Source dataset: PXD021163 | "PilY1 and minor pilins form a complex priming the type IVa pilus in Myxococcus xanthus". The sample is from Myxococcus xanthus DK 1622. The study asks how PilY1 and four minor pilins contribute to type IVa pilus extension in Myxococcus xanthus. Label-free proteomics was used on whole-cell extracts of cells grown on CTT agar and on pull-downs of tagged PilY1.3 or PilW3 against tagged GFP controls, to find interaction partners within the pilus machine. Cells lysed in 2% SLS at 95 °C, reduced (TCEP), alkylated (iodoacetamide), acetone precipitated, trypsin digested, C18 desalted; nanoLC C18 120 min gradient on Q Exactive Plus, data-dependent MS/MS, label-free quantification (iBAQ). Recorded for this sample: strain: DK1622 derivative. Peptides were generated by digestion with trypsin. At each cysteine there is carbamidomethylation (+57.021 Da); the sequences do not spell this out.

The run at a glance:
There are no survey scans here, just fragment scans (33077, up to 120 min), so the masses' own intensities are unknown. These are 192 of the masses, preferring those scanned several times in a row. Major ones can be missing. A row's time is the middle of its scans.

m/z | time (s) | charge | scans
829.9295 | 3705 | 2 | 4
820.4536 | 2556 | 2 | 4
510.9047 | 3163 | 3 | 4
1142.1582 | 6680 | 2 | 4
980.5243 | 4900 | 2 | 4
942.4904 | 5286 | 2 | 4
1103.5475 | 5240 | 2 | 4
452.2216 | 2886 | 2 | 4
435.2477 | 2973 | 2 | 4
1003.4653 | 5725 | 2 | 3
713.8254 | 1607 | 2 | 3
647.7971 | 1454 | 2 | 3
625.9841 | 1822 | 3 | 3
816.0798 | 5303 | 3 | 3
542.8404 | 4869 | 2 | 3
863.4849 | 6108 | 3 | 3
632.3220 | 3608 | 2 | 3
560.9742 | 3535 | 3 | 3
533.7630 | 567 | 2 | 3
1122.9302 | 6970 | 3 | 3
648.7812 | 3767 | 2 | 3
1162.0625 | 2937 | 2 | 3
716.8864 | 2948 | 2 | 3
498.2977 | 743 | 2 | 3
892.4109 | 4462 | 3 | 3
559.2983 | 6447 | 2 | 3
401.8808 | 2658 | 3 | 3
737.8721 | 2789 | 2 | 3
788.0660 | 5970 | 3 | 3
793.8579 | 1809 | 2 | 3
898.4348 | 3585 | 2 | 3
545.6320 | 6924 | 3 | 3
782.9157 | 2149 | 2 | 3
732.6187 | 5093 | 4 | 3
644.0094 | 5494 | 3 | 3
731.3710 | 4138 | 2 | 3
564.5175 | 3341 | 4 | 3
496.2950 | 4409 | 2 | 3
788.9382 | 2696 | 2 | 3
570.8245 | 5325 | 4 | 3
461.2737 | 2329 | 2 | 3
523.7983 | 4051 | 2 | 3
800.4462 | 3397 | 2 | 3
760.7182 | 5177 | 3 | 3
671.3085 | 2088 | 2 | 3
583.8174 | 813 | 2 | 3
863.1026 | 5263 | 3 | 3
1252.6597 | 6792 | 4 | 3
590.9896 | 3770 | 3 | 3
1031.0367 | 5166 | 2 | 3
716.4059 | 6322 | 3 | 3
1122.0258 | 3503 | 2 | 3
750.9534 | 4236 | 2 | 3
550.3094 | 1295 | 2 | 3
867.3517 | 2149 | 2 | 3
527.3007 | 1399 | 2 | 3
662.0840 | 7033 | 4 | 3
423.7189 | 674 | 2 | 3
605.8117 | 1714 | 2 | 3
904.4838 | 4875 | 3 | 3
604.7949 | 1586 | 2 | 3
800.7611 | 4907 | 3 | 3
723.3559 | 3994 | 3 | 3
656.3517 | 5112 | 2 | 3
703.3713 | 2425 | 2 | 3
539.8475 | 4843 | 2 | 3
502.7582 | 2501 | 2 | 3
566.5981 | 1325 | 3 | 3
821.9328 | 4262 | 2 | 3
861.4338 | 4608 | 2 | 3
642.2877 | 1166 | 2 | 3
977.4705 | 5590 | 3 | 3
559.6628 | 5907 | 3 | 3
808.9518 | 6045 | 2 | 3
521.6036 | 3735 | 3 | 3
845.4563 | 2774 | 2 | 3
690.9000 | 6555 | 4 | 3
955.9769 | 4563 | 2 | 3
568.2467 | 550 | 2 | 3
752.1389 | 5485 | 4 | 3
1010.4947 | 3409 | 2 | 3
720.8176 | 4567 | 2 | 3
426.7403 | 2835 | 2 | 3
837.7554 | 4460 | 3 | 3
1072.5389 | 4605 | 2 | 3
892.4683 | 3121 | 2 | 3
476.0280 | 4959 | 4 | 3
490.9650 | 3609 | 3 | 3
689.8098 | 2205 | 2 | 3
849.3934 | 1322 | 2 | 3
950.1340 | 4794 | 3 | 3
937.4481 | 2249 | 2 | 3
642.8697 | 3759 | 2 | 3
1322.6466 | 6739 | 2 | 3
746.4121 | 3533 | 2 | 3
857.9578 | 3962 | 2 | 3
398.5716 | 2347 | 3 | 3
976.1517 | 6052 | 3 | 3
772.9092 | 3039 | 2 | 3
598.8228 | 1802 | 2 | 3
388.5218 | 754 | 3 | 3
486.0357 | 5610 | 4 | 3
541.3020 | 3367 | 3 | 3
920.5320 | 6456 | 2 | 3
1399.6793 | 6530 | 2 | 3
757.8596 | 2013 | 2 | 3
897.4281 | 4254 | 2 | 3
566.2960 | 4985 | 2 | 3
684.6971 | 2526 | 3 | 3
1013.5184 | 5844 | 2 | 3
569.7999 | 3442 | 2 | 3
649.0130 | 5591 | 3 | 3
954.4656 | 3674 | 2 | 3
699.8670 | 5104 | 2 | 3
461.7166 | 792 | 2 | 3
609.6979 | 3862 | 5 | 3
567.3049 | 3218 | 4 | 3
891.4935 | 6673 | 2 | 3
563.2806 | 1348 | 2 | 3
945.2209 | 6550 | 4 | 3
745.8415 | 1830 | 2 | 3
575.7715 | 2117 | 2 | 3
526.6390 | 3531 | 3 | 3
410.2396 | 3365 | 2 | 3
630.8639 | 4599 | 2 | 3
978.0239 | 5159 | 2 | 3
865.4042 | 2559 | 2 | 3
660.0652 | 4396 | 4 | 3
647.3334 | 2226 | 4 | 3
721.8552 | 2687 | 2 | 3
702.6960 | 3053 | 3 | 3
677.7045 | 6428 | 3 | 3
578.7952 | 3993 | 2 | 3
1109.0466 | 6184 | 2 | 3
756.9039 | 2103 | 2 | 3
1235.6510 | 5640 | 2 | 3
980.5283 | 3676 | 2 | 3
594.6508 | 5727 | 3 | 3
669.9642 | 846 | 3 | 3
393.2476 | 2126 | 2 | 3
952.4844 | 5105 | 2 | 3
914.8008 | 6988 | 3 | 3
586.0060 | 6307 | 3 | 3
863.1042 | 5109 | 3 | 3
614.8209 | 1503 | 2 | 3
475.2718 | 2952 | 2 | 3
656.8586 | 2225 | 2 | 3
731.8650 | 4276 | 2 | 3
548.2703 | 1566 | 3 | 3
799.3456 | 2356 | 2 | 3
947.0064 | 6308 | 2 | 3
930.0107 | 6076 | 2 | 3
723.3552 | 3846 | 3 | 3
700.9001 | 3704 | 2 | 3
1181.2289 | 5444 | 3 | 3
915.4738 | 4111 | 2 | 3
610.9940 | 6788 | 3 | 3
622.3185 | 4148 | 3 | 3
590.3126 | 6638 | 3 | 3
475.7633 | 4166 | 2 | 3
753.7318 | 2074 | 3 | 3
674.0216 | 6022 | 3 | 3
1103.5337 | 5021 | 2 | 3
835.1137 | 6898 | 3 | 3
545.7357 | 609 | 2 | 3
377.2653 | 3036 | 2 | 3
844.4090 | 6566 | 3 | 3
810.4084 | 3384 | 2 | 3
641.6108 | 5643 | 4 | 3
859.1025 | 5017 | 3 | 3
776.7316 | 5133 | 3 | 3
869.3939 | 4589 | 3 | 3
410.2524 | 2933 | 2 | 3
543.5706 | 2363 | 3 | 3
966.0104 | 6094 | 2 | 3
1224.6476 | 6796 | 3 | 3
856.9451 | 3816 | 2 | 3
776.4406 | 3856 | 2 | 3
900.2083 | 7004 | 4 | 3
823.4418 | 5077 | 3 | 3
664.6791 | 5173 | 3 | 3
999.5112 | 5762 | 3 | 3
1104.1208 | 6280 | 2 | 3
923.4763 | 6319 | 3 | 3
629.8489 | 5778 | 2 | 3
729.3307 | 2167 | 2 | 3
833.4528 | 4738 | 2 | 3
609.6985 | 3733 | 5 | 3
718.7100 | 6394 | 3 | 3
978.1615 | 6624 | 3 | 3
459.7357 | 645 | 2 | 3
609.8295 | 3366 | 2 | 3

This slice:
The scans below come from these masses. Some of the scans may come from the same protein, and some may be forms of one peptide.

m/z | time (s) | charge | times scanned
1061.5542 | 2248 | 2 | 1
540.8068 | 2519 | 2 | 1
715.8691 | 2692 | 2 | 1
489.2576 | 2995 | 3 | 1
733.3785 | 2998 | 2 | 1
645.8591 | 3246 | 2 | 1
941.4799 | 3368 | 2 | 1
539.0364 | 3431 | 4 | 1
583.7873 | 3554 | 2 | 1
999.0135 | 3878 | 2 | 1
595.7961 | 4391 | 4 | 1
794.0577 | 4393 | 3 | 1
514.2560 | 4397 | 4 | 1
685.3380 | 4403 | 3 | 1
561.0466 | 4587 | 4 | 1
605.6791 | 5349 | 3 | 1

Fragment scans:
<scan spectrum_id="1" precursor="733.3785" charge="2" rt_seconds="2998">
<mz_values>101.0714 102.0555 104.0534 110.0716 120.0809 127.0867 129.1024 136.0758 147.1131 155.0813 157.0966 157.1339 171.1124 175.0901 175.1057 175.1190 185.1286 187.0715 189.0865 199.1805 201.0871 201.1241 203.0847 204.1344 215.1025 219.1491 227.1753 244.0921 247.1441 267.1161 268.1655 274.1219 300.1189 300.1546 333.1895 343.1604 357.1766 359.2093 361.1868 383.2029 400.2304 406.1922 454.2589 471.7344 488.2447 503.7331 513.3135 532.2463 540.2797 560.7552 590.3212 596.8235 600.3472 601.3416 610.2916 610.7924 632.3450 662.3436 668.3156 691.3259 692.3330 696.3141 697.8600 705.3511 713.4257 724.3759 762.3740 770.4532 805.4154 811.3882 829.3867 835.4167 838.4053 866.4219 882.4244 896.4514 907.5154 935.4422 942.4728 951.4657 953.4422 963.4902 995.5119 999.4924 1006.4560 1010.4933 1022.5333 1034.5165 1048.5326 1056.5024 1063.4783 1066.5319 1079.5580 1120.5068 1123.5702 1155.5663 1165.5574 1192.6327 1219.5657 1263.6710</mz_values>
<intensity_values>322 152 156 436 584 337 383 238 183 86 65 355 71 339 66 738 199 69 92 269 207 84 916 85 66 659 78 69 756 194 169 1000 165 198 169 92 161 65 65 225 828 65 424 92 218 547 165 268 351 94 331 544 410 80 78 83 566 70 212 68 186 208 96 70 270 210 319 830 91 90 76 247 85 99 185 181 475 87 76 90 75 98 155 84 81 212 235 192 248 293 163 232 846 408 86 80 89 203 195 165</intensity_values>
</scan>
Peptide candidates:
* AMALGDHGLSLPQR (confidence 90%)
From: histidine kinase (MXAN_6688, Q1CXR8)
Fragment assignments: 101.0714 imm(Q) | 104.0534 imm(M) | 110.0716 imm(H) | 157.1339 internal AL-CO | 171.1124 internal LG | 175.0901 a2+ | 175.1190 y1+ | 185.1286 internal AL | 201.1241 internal LS | 203.0847 b2+ | 274.1219 b3+ | 357.1766 internal ALGD | 383.2029 y3-NH3+ | 400.2304 y3+ | 454.2589 y8++ | 513.3135 y4+ | 540.2797 y10++ | 596.8235 y11++ | 600.3472 y5+ | 632.3450 y12++ | 668.3156 a7+ | 696.3141 b7+ | 697.8600 y13++ | 713.4257 y6+ | 724.3759 precursor-H2O++ | 770.4532 y7+ | 866.4219 b9+ | 907.5154 y8+ | 935.4422 b10-H2O+ | 953.4422 b10+ | 1022.5333 y9+ | 1048.5326 b11-H2O+ | 1066.5319 b11+ | 1079.5580 y10+ | 1192.6327 y11+ | 1263.6710 y12+

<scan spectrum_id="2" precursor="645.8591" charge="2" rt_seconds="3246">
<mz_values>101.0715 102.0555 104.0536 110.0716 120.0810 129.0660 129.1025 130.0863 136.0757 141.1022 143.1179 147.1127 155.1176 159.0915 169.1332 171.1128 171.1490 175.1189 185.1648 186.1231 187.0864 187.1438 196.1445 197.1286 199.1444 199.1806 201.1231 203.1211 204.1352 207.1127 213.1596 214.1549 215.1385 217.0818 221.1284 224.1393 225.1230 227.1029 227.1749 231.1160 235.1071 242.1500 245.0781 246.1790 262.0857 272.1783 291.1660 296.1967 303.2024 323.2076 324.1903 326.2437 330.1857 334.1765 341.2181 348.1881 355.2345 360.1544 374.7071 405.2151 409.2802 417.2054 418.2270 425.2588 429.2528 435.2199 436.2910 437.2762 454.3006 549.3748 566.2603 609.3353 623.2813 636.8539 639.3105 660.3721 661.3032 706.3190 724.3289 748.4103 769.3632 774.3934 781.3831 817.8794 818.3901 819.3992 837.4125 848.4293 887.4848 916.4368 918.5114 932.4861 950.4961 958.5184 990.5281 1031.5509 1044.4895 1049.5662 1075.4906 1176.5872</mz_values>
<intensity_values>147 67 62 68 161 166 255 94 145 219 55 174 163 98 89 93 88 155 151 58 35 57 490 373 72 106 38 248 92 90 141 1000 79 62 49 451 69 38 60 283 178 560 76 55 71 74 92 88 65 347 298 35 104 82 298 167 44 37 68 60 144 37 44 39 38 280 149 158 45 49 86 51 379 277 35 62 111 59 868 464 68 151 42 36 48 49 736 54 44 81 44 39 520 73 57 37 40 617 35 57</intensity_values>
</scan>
Peptide candidates:
* QIVIITGMSGSGK (confidence 99%)
From: Nucleotide-binding protein MXAN_6564 (MXAN_6564, Q1CY37)
Fragment assignments: 101.0715 a1+ | 104.0536 imm(M) | 129.1025 y1-H2O+ | 130.0863 y1-NH3+ | 147.1127 y1+ | 185.1648 internal IV-CO | 186.1231 y2-H2O+ | 187.1438 internal IT-CO | 197.1286 internal IT-H2O | 199.1806 internal II-CO | 204.1352 y2+ | 213.1596 internal IV | 214.1549 a2+ | 215.1385 internal IT | 224.1393 b2-H2O+ | 225.1230 b2-NH3+ | 227.1749 internal II | 242.1500 b2+ | 291.1660 y3+ | 323.2076 b3-H2O+ | 324.1903 b3-NH3+ | 326.2437 internal IVI | 341.2181 b3+ | 348.1881 y4+ | 417.2054 y5-H2O+ | 435.2199 y5+ | 436.2910 b4-H2O+ | 437.2762 b4-NH3+ | 454.3006 b4+ | 549.3748 b5-H2O+ | 566.2603 y6+ | 623.2813 y7+ | 636.8539 precursor-H2O++ | 706.3190 y8-H2O+ | 724.3289 y8+ | 819.3992 y9-H2O+ | 837.4125 y9+ | 932.4861 y10-H2O+ | 950.4961 y10+ | 1031.5509 y11-H2O+ | 1049.5662 y11+
Probably mixed in: FTQFCSALYR (2+), giving 175.1189 y1+ | 609.3353 y5+ | 769.3632 y6+ | 916.4368 y7+ | 1044.4895 y8+

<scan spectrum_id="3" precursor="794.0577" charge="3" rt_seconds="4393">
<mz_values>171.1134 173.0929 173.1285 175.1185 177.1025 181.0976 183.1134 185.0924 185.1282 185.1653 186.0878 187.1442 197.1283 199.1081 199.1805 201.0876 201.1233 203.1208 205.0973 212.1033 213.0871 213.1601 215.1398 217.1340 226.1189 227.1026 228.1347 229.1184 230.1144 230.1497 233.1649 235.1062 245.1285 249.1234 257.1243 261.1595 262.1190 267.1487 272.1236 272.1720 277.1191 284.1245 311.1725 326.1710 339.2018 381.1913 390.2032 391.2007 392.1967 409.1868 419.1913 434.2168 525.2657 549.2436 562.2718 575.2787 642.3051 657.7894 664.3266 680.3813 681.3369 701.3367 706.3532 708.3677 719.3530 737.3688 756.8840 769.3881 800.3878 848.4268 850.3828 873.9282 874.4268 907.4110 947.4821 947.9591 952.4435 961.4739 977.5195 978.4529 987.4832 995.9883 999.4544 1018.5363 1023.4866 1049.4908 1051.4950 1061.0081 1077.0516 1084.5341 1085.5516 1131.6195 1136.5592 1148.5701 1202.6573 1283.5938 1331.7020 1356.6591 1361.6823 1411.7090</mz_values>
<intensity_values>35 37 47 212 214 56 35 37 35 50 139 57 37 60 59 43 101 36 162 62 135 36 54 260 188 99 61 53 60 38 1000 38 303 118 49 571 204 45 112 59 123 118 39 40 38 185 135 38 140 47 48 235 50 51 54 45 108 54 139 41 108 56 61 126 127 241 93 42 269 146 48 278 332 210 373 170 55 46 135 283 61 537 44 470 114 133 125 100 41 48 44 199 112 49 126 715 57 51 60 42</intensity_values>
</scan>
Peptide candidates:
* IFEPFFSTKPHAAGMGLDVCR (confidence 99%)
From: histidine kinase (MXAN_6688, Q1CXR8)
Fragment assignments: 171.1134 internal GL | 175.1185 y1+ | 199.1081 internal EP-CO | 201.1233 internal LD-CO | 217.1340 internal PF-CO | 227.1026 internal EP | 229.1184 internal LD | 230.1497 internal TK | 233.1649 a2+ | 235.1062 internal FS | 245.1285 internal PF | 249.1234 internal FE-CO | 261.1595 b2+ | 277.1191 internal FE | 390.2032 b3+ | 392.1967 internal PFF | 434.2168 y3+ | 549.2436 y4+ | 642.3051 y12++ | 664.3266 y18+++ | 701.3367 y6-H2O+ | 706.3532 y13++ | 719.3530 y6+ | 737.3688 b13++ | 756.8840 y14++ | 800.3878 y15++ | 850.3828 y7+ | 873.9282 y16++ | 874.4268 y16++ isotope | 907.4110 y8+ | 978.4529 y9+ | 987.4832 y18-NH3++ | 995.9883 y18++ | 1049.4908 y10+ | 1051.4950 y19-H2O++ | 1283.5938 y12+ | 1331.7020 b11+ | 1411.7090 y13+

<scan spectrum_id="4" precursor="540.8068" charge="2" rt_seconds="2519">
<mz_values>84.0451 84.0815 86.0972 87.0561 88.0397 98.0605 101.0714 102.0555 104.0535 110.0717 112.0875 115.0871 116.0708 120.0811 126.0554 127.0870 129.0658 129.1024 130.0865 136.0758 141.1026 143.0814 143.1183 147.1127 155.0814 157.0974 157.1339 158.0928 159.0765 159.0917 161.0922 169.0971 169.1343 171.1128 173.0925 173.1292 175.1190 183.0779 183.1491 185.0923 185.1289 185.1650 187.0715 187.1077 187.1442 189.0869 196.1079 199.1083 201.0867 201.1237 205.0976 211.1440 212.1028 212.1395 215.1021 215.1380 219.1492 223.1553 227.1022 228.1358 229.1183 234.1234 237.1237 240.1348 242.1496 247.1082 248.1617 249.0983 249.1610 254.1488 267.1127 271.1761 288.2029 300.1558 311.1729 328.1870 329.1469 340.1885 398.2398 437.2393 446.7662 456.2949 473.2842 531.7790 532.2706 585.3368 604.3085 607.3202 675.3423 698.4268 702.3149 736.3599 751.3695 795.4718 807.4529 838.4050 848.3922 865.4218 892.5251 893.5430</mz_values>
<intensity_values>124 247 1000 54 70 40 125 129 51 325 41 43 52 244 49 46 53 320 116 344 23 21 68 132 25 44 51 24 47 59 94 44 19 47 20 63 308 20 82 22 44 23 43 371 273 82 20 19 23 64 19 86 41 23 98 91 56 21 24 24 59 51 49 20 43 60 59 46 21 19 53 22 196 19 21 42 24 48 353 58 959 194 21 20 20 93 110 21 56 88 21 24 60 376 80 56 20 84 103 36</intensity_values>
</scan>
Peptide candidates:
* TSPPLEPLAR (confidence 98%)
From: histidine kinase (MXAN_6688, Q1CXR8)
Fragment assignments: 84.0451 imm(E-H2O) | 86.0972 imm(L/I) | 102.0555 imm(E) | 112.0875 imm(R-NH3) | 158.0928 y1-NH3+ | 161.0922 a2+ | 175.1190 y1+ | 189.0869 b2+ | 340.1885 internal PLE | 398.2398 y7++ | 437.2393 internal PPLE | 446.7662 y8++ | 456.2949 y4+ | 585.3368 y5+ | 795.4718 y7+ | 892.5251 y8+

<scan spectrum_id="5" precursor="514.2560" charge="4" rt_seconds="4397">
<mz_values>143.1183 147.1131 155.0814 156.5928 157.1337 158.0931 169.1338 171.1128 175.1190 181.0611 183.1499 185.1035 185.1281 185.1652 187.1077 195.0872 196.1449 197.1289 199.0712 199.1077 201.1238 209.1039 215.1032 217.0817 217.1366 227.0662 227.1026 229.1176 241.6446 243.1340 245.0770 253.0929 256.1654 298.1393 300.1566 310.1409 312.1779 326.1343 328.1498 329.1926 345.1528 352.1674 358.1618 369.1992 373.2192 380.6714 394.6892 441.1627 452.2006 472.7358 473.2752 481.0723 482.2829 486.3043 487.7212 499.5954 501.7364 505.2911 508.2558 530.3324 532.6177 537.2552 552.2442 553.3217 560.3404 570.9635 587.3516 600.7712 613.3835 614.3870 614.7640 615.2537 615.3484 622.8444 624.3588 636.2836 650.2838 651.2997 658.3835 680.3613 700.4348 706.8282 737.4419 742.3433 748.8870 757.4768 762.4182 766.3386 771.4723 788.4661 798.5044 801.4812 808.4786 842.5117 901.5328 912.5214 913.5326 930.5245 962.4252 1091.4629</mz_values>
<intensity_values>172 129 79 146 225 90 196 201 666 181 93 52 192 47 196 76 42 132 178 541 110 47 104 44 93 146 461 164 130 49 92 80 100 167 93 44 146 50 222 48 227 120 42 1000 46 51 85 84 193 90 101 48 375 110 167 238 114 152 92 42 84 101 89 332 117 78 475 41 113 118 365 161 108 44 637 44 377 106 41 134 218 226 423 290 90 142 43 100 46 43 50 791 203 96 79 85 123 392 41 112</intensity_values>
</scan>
Peptide candidates:
* EDVDVHDGLEHALAALGHR (confidence 99%)
From: histidine kinase (MXAN_6688, Q1CXR8)
Fragment assignments: 143.1183 internal GL-CO | 156.5928 y2++ | 157.1337 internal AL-CO | 158.0931 y1-NH3+ | 171.1128 internal GL | 175.1190 y1+ | 185.1035 y3++ | 185.1281 internal AL | 187.1077 internal DV-CO | 195.0872 internal GH | 209.1039 internal HA | 215.1032 internal DV | 217.0817 a2+ | 227.0662 b2-H2O+ | 241.6446 y4++ | 243.1340 internal LE | 245.0770 b2+ | 253.0929 internal HD | 256.1654 internal ALA | 300.1566 internal GLE | 312.1779 y2+ | 326.1343 b3-H2O+ | 369.1992 y3+ | 441.1627 b4-H2O+ | 473.2752 y9++ | 482.2829 y4+ | 499.5954 y14+++ | 532.6177 y15+++ | 553.3217 y5+ | 570.9635 y16+++ | 614.7640 b11-H2O++ | 622.8444 y12++ | 624.3588 y6+ | 650.2838 b12-H2O++ | 680.3613 y13++ | 706.8282 b13-H2O++ | 737.4419 y7+ | 742.3433 b14-H2O++ | 748.8870 y14++ | 808.4786 y8+ | 962.4252 b9-H2O+ | 1091.4629 b10-H2O+

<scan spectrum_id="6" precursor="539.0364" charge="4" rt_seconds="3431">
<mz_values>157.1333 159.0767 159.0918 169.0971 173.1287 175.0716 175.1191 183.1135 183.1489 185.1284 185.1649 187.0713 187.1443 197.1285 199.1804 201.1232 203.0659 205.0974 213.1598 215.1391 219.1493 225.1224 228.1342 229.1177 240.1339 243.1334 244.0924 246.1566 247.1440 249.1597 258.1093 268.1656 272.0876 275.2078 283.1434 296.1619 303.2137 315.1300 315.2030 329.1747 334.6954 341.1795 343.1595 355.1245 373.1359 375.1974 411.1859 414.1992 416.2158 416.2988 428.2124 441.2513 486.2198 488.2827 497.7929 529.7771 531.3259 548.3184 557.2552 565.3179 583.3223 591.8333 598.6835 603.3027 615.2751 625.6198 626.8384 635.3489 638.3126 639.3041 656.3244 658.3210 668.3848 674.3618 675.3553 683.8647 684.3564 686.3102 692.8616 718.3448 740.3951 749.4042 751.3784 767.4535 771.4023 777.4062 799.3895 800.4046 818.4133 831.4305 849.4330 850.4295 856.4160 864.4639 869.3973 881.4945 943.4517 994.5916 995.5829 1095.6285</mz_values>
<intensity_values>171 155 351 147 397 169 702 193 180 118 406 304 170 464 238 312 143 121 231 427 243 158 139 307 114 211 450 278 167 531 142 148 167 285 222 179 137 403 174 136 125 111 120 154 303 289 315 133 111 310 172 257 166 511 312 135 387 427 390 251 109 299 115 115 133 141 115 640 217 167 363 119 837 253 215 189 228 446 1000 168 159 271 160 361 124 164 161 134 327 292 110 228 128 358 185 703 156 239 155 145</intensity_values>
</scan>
Peptide candidates:
* ELADQVIDSSTLNVHDLKR (confidence 99%)
From: Nucleotide-binding protein MXAN_6564 (MXAN_6564, Q1CY37)
Fragment assignments: 157.1333 internal LA-CO | 159.0767 internal AD-CO | 175.0716 internal SS | 175.1191 y1+ | 185.1284 internal LA | 185.1649 internal VI-CO | 187.0713 internal AD | 201.1232 internal ID-CO | 203.0659 internal DS | 213.1598 internal VI | 215.1391 a2+ | 225.1224 b2-H2O+ | 228.1342 internal QV | 229.1177 internal ID | 243.1334 b2+ | 244.0924 internal DQ | 296.1619 b3-H2O+ | 303.2137 y2+ | 315.1300 internal ADQ | 334.6954 y5++ | 343.1595 internal DQV | 411.1859 b4-H2O+ | 414.1992 internal ADQV | 416.2158 internal STLN | 416.2988 y3+ | 428.2124 internal LADQ | 441.2513 y7++ | 497.7929 y8++ | 531.3259 y4+ | 548.3184 y9++ | 557.2552 b5+ | 583.3223 y10-NH3++ | 591.8333 y10++ | 626.8384 y11-NH3++ | 635.3489 y11++ | 638.3126 b6-H2O+ | 639.3041 b6-NH3+ | 656.3244 b6+ | 668.3848 y5+ | 692.8616 y12++ | 740.3951 y13-H2O++ | 749.4042 y13++ | 767.4535 y6+ | 864.4639 y7-NH3+ | 881.4945 y7+ | 1095.6285 y9+

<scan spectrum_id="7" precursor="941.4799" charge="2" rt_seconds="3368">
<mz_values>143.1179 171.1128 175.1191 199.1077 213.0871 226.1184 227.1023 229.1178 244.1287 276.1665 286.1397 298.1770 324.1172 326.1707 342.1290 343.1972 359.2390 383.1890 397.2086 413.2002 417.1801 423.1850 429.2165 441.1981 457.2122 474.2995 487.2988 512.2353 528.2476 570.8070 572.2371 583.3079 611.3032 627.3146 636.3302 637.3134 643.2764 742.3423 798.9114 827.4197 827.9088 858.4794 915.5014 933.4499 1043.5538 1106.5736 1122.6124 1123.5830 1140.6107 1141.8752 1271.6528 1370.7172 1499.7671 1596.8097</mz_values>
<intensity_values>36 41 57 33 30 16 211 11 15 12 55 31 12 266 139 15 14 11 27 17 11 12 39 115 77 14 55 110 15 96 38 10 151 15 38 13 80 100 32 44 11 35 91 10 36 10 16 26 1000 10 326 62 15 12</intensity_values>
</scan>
Peptide candidates:
* AVDPEVMPQGGTNVGAALR (confidence 99%)
From: BatB protein (batB, Q1D0M3)
Fragment assignments: 143.1179 a2+ | 171.1128 b2+ | 175.1191 y1+ | 199.1077 internal PE-CO | 213.0871 internal DP | 226.1184 internal PQ | 227.1023 internal PE | 229.1178 internal EV | 286.1397 b3+ | 324.1172 internal DPE-H2O | 326.1707 internal PEV | 342.1290 internal DPE | 359.2390 y3+ | 383.1890 b4+ | 441.1981 internal VDPE | 457.2122 internal PEVM | 487.2988 y5+ | 512.2353 b5+ | 570.8070 y12++ | 583.3079 a6+ | 611.3032 b6+ | 636.3302 y13++ | 742.3423 b7+ | 798.9114 y16++ | 858.4794 y9+ | 915.5014 y10+ | 1043.5538 y11+ | 1123.5830 y12-NH3+ | 1140.6107 y12+ | 1271.6528 y13+ | 1370.7172 y14+ | 1499.7671 y15+ | 1596.8097 y16+

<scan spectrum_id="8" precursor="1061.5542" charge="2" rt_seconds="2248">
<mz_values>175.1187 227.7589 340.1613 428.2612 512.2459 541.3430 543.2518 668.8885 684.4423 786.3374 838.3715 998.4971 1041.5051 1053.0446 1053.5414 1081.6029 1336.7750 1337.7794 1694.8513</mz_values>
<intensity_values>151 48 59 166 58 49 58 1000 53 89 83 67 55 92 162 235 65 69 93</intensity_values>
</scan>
Peptide candidates:
* SQQQAQDVRPQSEVLPVGR (confidence 90%)
From: histidine kinase (MXAN_6688, Q1CXR8)
Fragment assignments: 175.1187 y1+ | 428.2612 y4+ | 541.3430 y5+ | 543.2518 b5+ | 668.8885 y12++ | 786.3374 b7+ | 1041.5051 b9+ | 1053.0446 precursor-NH3++ | 1053.5414 precursor-NH3++ isotope | 1081.6029 y10+ | 1336.7750 y12+ | 1337.7794 y12+ isotope | 1694.8513 b15+

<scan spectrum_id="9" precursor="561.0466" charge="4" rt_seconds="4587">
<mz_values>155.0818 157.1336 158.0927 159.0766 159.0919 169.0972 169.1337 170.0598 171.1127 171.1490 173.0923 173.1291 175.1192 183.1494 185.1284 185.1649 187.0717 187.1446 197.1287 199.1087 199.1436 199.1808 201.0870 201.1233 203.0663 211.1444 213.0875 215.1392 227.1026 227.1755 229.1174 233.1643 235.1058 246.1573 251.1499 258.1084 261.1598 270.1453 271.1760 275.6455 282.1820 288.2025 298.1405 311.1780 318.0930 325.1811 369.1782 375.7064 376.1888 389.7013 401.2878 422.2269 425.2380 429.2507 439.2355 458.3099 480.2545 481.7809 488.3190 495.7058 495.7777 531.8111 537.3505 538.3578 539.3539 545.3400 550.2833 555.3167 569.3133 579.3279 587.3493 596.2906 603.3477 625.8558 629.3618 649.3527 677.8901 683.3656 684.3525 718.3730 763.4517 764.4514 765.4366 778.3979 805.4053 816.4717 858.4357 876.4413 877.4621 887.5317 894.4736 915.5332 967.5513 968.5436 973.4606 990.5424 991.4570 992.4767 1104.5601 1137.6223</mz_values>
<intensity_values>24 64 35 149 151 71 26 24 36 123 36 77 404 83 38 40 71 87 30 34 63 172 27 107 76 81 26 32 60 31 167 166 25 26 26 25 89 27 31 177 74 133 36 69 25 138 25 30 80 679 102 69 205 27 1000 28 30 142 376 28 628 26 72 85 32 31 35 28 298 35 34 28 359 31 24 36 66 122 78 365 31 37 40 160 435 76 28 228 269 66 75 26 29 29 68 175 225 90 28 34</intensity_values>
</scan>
Peptide candidates:
* RAGHQVEVLFLDASDDSLIR (confidence 99%)
From: Nucleotide-binding protein MXAN_6564 (MXAN_6564, Q1CY37)
Fragment assignments: 158.0927 y1-NH3+ | 159.0766 internal AS | 173.1291 internal SL-CO | 175.1192 y1+ | 187.0717 internal DA | 199.1808 internal LI-CO | 201.1233 internal SL | 203.0663 internal SD | 227.1755 internal LI | 229.1174 internal VE | 233.1643 internal LF-CO | 261.1598 internal LF | 271.1760 y2-NH3+ | 275.6455 b5++ | 288.2025 y2+ | 318.0930 internal SDD | 325.1811 b6++ | 376.1888 internal FLD | 389.7013 b7++ | 401.2878 y3+ | 422.2269 b4+ | 439.2355 b8++ | 488.3190 y4+ | 495.7777 b9++ | 550.2833 b5+ | 569.3133 b10++ | 603.3477 y5+ | 625.8558 b11++ | 649.3527 b6+ | 683.3656 b12++ | 718.3730 y6+ | 778.3979 b7+ | 805.4053 y7+ | 858.4357 y8-H2O+ | 876.4413 y8+ | 877.4621 b8+ | 973.4606 y9-H2O+ | 990.5424 b9+ | 991.4570 y9+ | 1104.5601 y10+ | 1137.6223 b10+
Probably mixed in: RVPLAPEVDLEVIAR (3+), giving 246.1573 y2+ | 458.3099 y4+ | 537.3505 b5+ | 587.3493 y5+ | 763.4517 b7+

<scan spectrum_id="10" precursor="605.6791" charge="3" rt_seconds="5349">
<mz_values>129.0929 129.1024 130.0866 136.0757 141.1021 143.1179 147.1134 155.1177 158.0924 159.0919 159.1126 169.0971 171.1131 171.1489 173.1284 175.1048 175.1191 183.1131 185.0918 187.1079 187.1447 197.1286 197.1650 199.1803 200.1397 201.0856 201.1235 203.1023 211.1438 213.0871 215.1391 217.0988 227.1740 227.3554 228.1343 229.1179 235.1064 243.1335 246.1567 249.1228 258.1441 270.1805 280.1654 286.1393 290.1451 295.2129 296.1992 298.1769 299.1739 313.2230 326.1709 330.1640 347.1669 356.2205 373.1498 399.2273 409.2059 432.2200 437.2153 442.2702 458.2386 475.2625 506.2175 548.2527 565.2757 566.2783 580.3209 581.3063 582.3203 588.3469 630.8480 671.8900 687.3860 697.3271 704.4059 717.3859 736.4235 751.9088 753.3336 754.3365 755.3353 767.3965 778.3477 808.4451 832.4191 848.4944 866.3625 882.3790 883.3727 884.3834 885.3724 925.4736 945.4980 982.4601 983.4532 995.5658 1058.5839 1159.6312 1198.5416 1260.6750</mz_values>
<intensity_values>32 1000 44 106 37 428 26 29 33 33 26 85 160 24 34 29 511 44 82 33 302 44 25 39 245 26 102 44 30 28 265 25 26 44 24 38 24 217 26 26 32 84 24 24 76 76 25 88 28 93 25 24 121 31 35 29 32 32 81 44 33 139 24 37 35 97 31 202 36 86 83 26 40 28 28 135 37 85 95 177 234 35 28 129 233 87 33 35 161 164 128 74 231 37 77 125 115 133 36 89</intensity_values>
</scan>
Peptide candidates:
* AKLELTTLLDELKGDR (confidence 99%)
From: BatB protein (batB, Q1D0M3)
Fragment assignments: 158.0924 y1-NH3+ | 175.1191 y1+ | 183.1131 b2-NH3+ | 200.1397 b2+ | 290.1451 y2+ | 295.2129 b3-H2O+ | 296.1992 b3-NH3+ | 313.2230 b3+ | 347.1669 y3+ | 356.2205 internal LEL | 442.2702 b4+ | 458.2386 y4-NH3+ | 475.2625 y4+ | 580.3209 y10++ | 588.3469 y5+ | 630.8480 y11++ | 687.3860 y12++ | 717.3859 y6+ | 751.9088 y13++ | 808.4451 y14++ | 832.4191 y7+ | 945.4980 y8+ | 1058.5839 y9+ | 1159.6312 y10+ | 1260.6750 y11+

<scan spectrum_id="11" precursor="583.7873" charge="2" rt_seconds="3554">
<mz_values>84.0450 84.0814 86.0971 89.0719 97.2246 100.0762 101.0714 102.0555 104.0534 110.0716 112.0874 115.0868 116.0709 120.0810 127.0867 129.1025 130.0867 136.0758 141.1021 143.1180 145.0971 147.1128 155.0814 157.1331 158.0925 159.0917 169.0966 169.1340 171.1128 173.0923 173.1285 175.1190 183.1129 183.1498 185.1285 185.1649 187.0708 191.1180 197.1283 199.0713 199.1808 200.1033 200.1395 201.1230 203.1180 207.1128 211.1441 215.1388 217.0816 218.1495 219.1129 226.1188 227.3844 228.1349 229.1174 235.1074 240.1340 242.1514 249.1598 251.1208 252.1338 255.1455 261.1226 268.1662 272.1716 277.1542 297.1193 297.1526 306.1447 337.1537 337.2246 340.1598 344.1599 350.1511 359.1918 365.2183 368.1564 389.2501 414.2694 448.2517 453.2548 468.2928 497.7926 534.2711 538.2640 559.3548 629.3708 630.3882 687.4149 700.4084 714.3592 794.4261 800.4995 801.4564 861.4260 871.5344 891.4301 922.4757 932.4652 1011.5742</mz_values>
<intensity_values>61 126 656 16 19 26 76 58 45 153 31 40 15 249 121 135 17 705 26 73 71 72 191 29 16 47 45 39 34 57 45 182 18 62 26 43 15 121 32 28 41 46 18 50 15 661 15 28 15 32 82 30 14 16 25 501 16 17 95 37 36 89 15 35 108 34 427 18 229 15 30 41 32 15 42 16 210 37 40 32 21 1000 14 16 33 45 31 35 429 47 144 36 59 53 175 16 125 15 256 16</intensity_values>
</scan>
Peptide candidates:
* AYAFMDPVPR (confidence 99%)
From: histidine kinase (MXAN_6688, Q1CXR8)
Fragment assignments: 104.0534 imm(M) | 112.0874 imm(R-NH3) | 120.0810 imm(F) | 136.0758 imm(Y) | 158.0925 y1-NH3+ | 169.1340 internal PV-CO | 175.1190 y1+ | 191.1180 internal AF-CO | 197.1283 internal PV | 207.1128 a2+ | 219.1129 internal AF | 235.1074 b2+ | 255.1455 y2-NH3+ | 272.1716 y2+ | 306.1447 b3+ | 350.1511 internal AFM | 468.2928 y4+ | 714.3592 y6+ | 861.4260 y7+ | 932.4652 y8+

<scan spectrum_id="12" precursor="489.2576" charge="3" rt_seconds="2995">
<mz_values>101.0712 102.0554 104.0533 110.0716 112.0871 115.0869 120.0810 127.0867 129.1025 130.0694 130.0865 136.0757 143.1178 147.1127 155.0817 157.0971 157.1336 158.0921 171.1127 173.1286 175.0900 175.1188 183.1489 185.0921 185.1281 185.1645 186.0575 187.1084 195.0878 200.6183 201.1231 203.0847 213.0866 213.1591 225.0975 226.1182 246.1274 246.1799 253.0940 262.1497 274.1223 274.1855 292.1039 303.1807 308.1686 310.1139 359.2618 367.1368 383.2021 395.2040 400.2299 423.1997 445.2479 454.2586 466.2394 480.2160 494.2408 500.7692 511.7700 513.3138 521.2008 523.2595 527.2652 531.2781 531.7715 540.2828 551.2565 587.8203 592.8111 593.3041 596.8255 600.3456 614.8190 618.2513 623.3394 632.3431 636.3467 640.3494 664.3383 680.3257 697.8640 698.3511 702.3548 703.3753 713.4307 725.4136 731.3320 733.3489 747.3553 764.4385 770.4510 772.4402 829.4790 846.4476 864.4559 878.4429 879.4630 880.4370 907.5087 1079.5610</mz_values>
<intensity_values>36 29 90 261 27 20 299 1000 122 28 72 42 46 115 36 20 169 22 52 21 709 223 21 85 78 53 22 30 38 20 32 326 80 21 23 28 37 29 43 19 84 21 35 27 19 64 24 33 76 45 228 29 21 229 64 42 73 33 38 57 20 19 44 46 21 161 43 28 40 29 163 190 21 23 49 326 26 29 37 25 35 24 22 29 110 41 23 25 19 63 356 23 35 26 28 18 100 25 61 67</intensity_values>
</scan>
Same neutral mass as scan 1, in a different charge state and at about the same time. Shared peaks include scan 1's y7+, y8+, y8++, y10+, y10++, y11++, y12++ and y13++.
Peptide candidates:
* AMALGDHGLSLPQR (confidence 99%)
From: histidine kinase (MXAN_6688, Q1CXR8)
Fragment assignments: 101.0712 imm(Q) | 104.0533 imm(M) | 110.0716 imm(H) | 112.0871 imm(R-NH3) | 143.1178 internal LG-CO | 157.1336 internal AL-CO | 158.0921 y1-NH3+ | 171.1127 internal LG | 173.1286 internal LS-CO | 175.0900 a2+ | 175.1188 y1+ | 185.1281 internal AL | 195.0878 internal HG | 200.6183 y3++ | 201.1231 internal LS | 203.0847 b2+ | 225.0975 internal DH-CO | 226.1182 internal PQ | 246.1274 a3+ | 253.0940 internal DH | 274.1223 b3+ | 303.1807 y2+ | 308.1686 internal HGL | 310.1139 internal GDH | 367.1368 internal GDHG | 383.2021 y3-NH3+ | 395.2040 internal HGLS | 400.2299 y3+ | 423.1997 internal LGDH | 454.2586 y8++ | 511.7700 y9++ | 513.3138 y4+ | 531.2781 y10-H2O++ | 531.7715 y10-NH3++ | 540.2828 y10++ | 587.8203 y11-H2O++ | 596.8255 y11++ | 600.3456 y5+ | 623.3394 y12-H2O++ | 632.3431 y12++ | 697.8640 y13++ | 713.4307 y6+ | 770.4510 y7+ | 907.5087 y8+ | 1079.5610 y10+

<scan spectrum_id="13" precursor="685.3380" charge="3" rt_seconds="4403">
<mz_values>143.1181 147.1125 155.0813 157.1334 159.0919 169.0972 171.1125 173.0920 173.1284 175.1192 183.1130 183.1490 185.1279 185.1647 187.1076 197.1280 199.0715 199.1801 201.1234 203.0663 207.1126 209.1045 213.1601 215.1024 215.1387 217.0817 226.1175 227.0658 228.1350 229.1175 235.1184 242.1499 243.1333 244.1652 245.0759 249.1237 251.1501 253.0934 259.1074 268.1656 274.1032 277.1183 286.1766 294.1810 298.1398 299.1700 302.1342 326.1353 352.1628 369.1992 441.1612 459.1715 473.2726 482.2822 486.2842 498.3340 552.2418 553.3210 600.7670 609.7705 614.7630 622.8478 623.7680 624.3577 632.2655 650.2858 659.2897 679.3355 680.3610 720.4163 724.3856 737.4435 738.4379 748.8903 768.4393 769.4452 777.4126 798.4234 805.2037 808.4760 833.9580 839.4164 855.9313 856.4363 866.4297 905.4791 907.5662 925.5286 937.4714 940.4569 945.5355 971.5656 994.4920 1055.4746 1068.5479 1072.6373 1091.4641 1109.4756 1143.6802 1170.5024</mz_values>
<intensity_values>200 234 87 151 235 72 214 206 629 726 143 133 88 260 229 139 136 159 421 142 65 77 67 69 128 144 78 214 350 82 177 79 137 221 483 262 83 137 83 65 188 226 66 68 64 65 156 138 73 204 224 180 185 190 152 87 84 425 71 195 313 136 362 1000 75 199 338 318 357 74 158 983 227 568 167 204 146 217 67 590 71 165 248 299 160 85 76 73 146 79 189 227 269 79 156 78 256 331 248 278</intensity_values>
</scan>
Same neutral mass as scan 5, in a different charge state and at about the same time. Recurring here: scan 5's y5+, y6+, y7+, y8+, y9++, y12++, y13++ and y14++.
Peptide candidates:
* EDVDVHDGLEHALAALGHR (confidence 99%)
From: histidine kinase (MXAN_6688, Q1CXR8)
Fragment assignments: 143.1181 internal GL-CO | 157.1334 internal AL-CO | 171.1125 internal GL | 175.1192 y1+ | 185.1279 internal AL | 187.1076 internal DV-CO | 209.1045 internal HA | 215.1024 internal DV | 215.1387 internal LE-CO | 217.0817 a2+ | 227.0658 b2-H2O+ | 242.1499 internal ALG | 243.1333 internal LE | 245.0759 b2+ | 253.0934 internal HD | 326.1353 b3-H2O+ | 352.1628 internal DVH | 369.1992 y3+ | 441.1612 b4-H2O+ | 459.1715 b4+ | 473.2726 y9++ | 482.2822 y4+ | 553.3210 y5+ | 614.7630 b11-H2O++ | 622.8478 y12++ | 623.7680 b11++ | 624.3577 y6+ | 650.2858 b12-H2O++ | 659.2897 b12++ | 679.3355 precursor-H2O+++ | 680.3610 y13++ | 720.4163 y7-NH3+ | 737.4435 y7+ | 748.8903 y14++ | 798.4234 y15++ | 808.4760 y8+ | 855.9313 y16++ | 856.4363 y16++ isotope | 905.4791 y17++ | 940.4569 b18++ | 945.5355 y9+ | 1091.4641 b10-H2O+ | 1109.4756 b10+

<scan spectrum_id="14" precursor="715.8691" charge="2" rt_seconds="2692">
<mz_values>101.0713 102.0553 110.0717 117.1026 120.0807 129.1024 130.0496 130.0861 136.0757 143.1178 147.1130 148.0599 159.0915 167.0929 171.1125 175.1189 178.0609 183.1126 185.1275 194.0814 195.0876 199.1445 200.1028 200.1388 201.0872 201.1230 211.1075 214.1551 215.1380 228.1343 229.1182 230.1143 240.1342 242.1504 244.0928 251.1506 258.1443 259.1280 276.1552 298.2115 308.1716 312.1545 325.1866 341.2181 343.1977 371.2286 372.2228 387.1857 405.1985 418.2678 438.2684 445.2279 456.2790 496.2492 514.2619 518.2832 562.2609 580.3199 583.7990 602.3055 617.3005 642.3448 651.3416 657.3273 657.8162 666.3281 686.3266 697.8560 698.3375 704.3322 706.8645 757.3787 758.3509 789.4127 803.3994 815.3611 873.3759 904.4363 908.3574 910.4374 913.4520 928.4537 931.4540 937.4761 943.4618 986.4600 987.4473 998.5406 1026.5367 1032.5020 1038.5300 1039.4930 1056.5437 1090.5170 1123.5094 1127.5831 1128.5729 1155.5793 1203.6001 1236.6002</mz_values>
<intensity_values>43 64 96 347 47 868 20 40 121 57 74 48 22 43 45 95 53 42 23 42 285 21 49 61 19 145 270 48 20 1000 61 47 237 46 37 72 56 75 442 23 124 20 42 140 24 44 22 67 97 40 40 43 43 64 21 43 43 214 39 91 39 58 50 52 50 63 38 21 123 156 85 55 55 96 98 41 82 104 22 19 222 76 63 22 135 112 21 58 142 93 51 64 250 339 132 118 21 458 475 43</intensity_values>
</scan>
Peptide candidates:
* VQLWDRDIEKE (confidence 99%)
From: Nucleotide-binding protein MXAN_6564 (MXAN_6564, Q1CY37)
Fragment assignments: 101.0713 imm(Q) | 102.0553 imm(E) | 130.0496 y1-H2O+ | 148.0599 y1+ | 159.0915 imm(W) | 200.1388 a2+ | 201.1230 internal DI-CO | 211.1075 b2-NH3+ | 214.1551 internal QL-CO | 228.1343 b2+ | 229.1182 internal DI | 242.1504 internal QL | 258.1443 y2-H2O+ | 259.1280 y2-NH3+ | 276.1552 y2+ | 341.2181 b3+ | 371.2286 internal IEK | 387.1857 y3-H2O+ | 405.1985 y3+ | 514.2619 internal RDIE | 518.2832 y4+ | 602.3055 y9++ | 642.3448 b10++ | 657.3273 y10-H2O++ | 657.8162 y10-NH3++ | 666.3281 y10++ | 706.8645 precursor-H2O++ | 789.4127 y6+ | 904.4363 y7+ | 913.4520 b7+ | 998.5406 a8+ | 1026.5367 b8+ | 1090.5170 y8+ | 1127.5831 a9+ | 1155.5793 b9+ | 1203.6001 y9+

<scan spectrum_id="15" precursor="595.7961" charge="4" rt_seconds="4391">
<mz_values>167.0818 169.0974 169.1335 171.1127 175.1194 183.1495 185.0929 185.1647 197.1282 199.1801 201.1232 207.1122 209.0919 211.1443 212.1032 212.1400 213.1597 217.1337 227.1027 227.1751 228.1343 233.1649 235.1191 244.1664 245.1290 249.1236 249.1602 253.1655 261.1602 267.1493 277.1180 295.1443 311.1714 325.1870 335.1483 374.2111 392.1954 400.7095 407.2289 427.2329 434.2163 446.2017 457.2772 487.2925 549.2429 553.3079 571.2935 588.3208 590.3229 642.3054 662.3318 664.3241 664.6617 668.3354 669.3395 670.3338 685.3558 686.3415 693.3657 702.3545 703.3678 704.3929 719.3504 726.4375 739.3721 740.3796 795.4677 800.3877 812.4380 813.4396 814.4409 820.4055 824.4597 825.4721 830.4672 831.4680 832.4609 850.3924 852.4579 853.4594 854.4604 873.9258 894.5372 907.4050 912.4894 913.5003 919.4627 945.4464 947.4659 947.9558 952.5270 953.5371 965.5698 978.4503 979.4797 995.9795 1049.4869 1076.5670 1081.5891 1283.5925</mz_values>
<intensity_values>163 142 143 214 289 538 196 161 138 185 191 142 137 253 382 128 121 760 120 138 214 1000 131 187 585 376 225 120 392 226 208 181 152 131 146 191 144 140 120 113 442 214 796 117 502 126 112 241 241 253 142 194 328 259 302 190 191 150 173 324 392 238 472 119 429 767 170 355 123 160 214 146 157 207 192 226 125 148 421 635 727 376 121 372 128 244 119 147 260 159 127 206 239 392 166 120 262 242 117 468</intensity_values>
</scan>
Same neutral mass as scan 3, in a different charge state and at about the same time. Recurring here: scan 3's y9+, y10+, y12+, y12++, y15++, y16++, y18++ and y18+++.
Peptide candidates:
* IFEPFFSTKPHAAGMGLDVCR (confidence 99%)
From: histidine kinase (MXAN_6688, Q1CXR8)
Fragment assignments: 175.1194 y1+ | 233.1649 a2+ | 261.1602 b2+ | 335.1483 y2+ | 392.1954 internal PFF | 434.2163 y3+ | 549.2429 y4+ | 642.3054 y12++ | 662.3318 y5+ | 664.3241 y18+++ | 664.6617 y18+++ isotope | 719.3504 y6+ | 800.3877 y15++ | 850.3924 y7+ | 873.9258 y16++ | 907.4050 y8+ | 947.4659 y17++ | 978.4503 y9+ | 995.9795 y18++ | 1049.4869 y10+ | 1283.5925 y12+

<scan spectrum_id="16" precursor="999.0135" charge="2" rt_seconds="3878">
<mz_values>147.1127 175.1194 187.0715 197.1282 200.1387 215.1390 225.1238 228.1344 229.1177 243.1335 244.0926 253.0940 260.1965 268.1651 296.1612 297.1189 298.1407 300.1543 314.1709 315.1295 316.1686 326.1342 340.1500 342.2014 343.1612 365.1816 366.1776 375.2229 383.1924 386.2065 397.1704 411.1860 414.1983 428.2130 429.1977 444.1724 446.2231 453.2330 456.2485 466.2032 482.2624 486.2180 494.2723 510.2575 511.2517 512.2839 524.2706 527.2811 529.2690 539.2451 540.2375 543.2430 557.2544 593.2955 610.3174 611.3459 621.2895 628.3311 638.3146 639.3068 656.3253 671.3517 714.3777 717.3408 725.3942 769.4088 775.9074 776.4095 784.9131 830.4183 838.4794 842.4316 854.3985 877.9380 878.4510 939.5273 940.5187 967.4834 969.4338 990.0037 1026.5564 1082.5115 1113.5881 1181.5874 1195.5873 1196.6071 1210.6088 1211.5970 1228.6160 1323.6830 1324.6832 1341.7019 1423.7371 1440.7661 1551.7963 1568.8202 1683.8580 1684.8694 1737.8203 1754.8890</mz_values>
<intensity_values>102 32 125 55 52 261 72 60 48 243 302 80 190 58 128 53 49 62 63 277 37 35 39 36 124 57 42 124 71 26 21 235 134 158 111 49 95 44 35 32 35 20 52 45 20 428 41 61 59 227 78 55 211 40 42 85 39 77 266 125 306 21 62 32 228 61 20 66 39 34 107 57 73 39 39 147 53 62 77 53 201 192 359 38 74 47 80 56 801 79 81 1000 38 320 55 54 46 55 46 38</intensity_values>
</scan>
Against scan 6, this peptide measures about 156.10 Da lighter. The peaks in common include that scan's b2+, b5+ and b6+. Moved by the same mass: scan 6's y2+ to 147.1127 (y1+ here), y3+ to 260.1965 (y2+ here), y4+ to 375.2229 (y3+ here), y5+ to 512.2839 (y4+ here), y6+ to 611.3459 (y5+ here).
Peptide candidates:
* ELADQVIDSSTLNVHDLK (confidence 99%)
From: Nucleotide-binding protein MXAN_6564 (MXAN_6564, Q1CY37)
Fragment assignments: 147.1127 y1+ | 187.0715 internal AD | 200.1387 internal QV-CO | 215.1390 a2+ | 225.1238 b2-H2O+ | 228.1344 internal QV | 229.1177 internal ID | 243.1335 b2+ | 244.0926 internal DQ | 253.0940 internal HD | 260.1965 y2+ | 296.1612 b3-H2O+ | 300.1543 internal LAD | 314.1709 b3+ | 315.1295 internal ADQ | 343.1612 internal DQV | 366.1776 internal HDL | 375.2229 y3+ | 411.1860 b4-H2O+ | 414.1983 internal ADQV | 428.2130 internal LADQ | 429.1977 b4+ | 466.2032 internal NVHD | 494.2723 y4-H2O+ | 512.2839 y4+ | 539.2451 b5-H2O+ | 557.2544 b5+ | 611.3459 y5+ | 628.3311 a6+ | 638.3146 b6-H2O+ | 656.3253 b6+ | 671.3517 y12++ | 725.3942 y6+ | 769.4088 b7+ | 775.9074 y14-H2O++ | 776.4095 y14-NH3++ | 784.9131 y14++ | 838.4794 y7+ | 842.4316 y15++ | 877.9380 y16++ | 939.5273 y8+ | 990.0037 precursor-H2O++ | 1026.5564 y9+ | 1113.5881 y10+ | 1210.6088 y11-H2O+ | 1211.5970 y11-NH3+ | 1228.6160 y11+ | 1323.6830 y12-H2O+ | 1324.6832 y12-NH3+ | 1341.7019 y12+ | 1423.7371 y13-NH3+ | 1440.7661 y13+ | 1551.7963 y14-NH3+ | 1568.8202 y14+ | 1683.8580 y15+ | 1684.8694 y15+ isotope | 1737.8203 b16+ | 1754.8890 y16+

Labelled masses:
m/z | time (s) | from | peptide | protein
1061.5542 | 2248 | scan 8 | SQQQAQDVRPQSEVLPVGR | histidine kinase (Q1CXR8)
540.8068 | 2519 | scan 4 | TSPPLEPLAR | histidine kinase (Q1CXR8)
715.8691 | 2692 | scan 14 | VQLWDRDIEKE | MXAN_6564
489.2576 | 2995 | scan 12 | AMALGDHGLSLPQR | histidine kinase (Q1CXR8)
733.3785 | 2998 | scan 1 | AMALGDHGLSLPQR | histidine kinase (Q1CXR8)
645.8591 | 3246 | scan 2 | QIVIITGMSGSGK | MXAN_6564
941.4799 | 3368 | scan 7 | AVDPEVMPQGGTNVGAALR | batB
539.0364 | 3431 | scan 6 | ELADQVIDSSTLNVHDLKR | MXAN_6564
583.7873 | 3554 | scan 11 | AYAFMDPVPR | histidine kinase (Q1CXR8)
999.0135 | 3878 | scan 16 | ELADQVIDSSTLNVHDLK | MXAN_6564
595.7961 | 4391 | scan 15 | IFEPFFSTKPHAAGMGLDVCR | histidine kinase (Q1CXR8)
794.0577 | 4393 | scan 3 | IFEPFFSTKPHAAGMGLDVCR | histidine kinase (Q1CXR8)
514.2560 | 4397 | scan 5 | EDVDVHDGLEHALAALGHR | histidine kinase (Q1CXR8)
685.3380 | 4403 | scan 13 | EDVDVHDGLEHALAALGHR | histidine kinase (Q1CXR8)
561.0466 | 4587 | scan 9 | RAGHQVEVLFLDASDDSLIR | MXAN_6564
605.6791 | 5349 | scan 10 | AKLELTTLLDELKGDR | batB

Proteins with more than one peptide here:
- Scans 1, 3, 4, 5, 8, 11, 12, 13 and 15: 6 peptides of histidine kinase (MXAN_6688, Q1CXR8). These scans cover residues 135-153, 187-200, 216-225, 309-337 and 415-435 of its 462 residues.
- Scans 2, 6, 9, 14 and 16: 5 peptides of Nucleotide-binding protein MXAN_6564 (MXAN_6564, Q1CY37). These scans cover residues 7-19, 81-100, 133-151 and 277-287 of its 287 residues.
- Scans 7 and 10: 2 peptides of BatB protein (batB, Q1D0M3). These scans cover residues 119-134 and 163-181 of its 343 residues.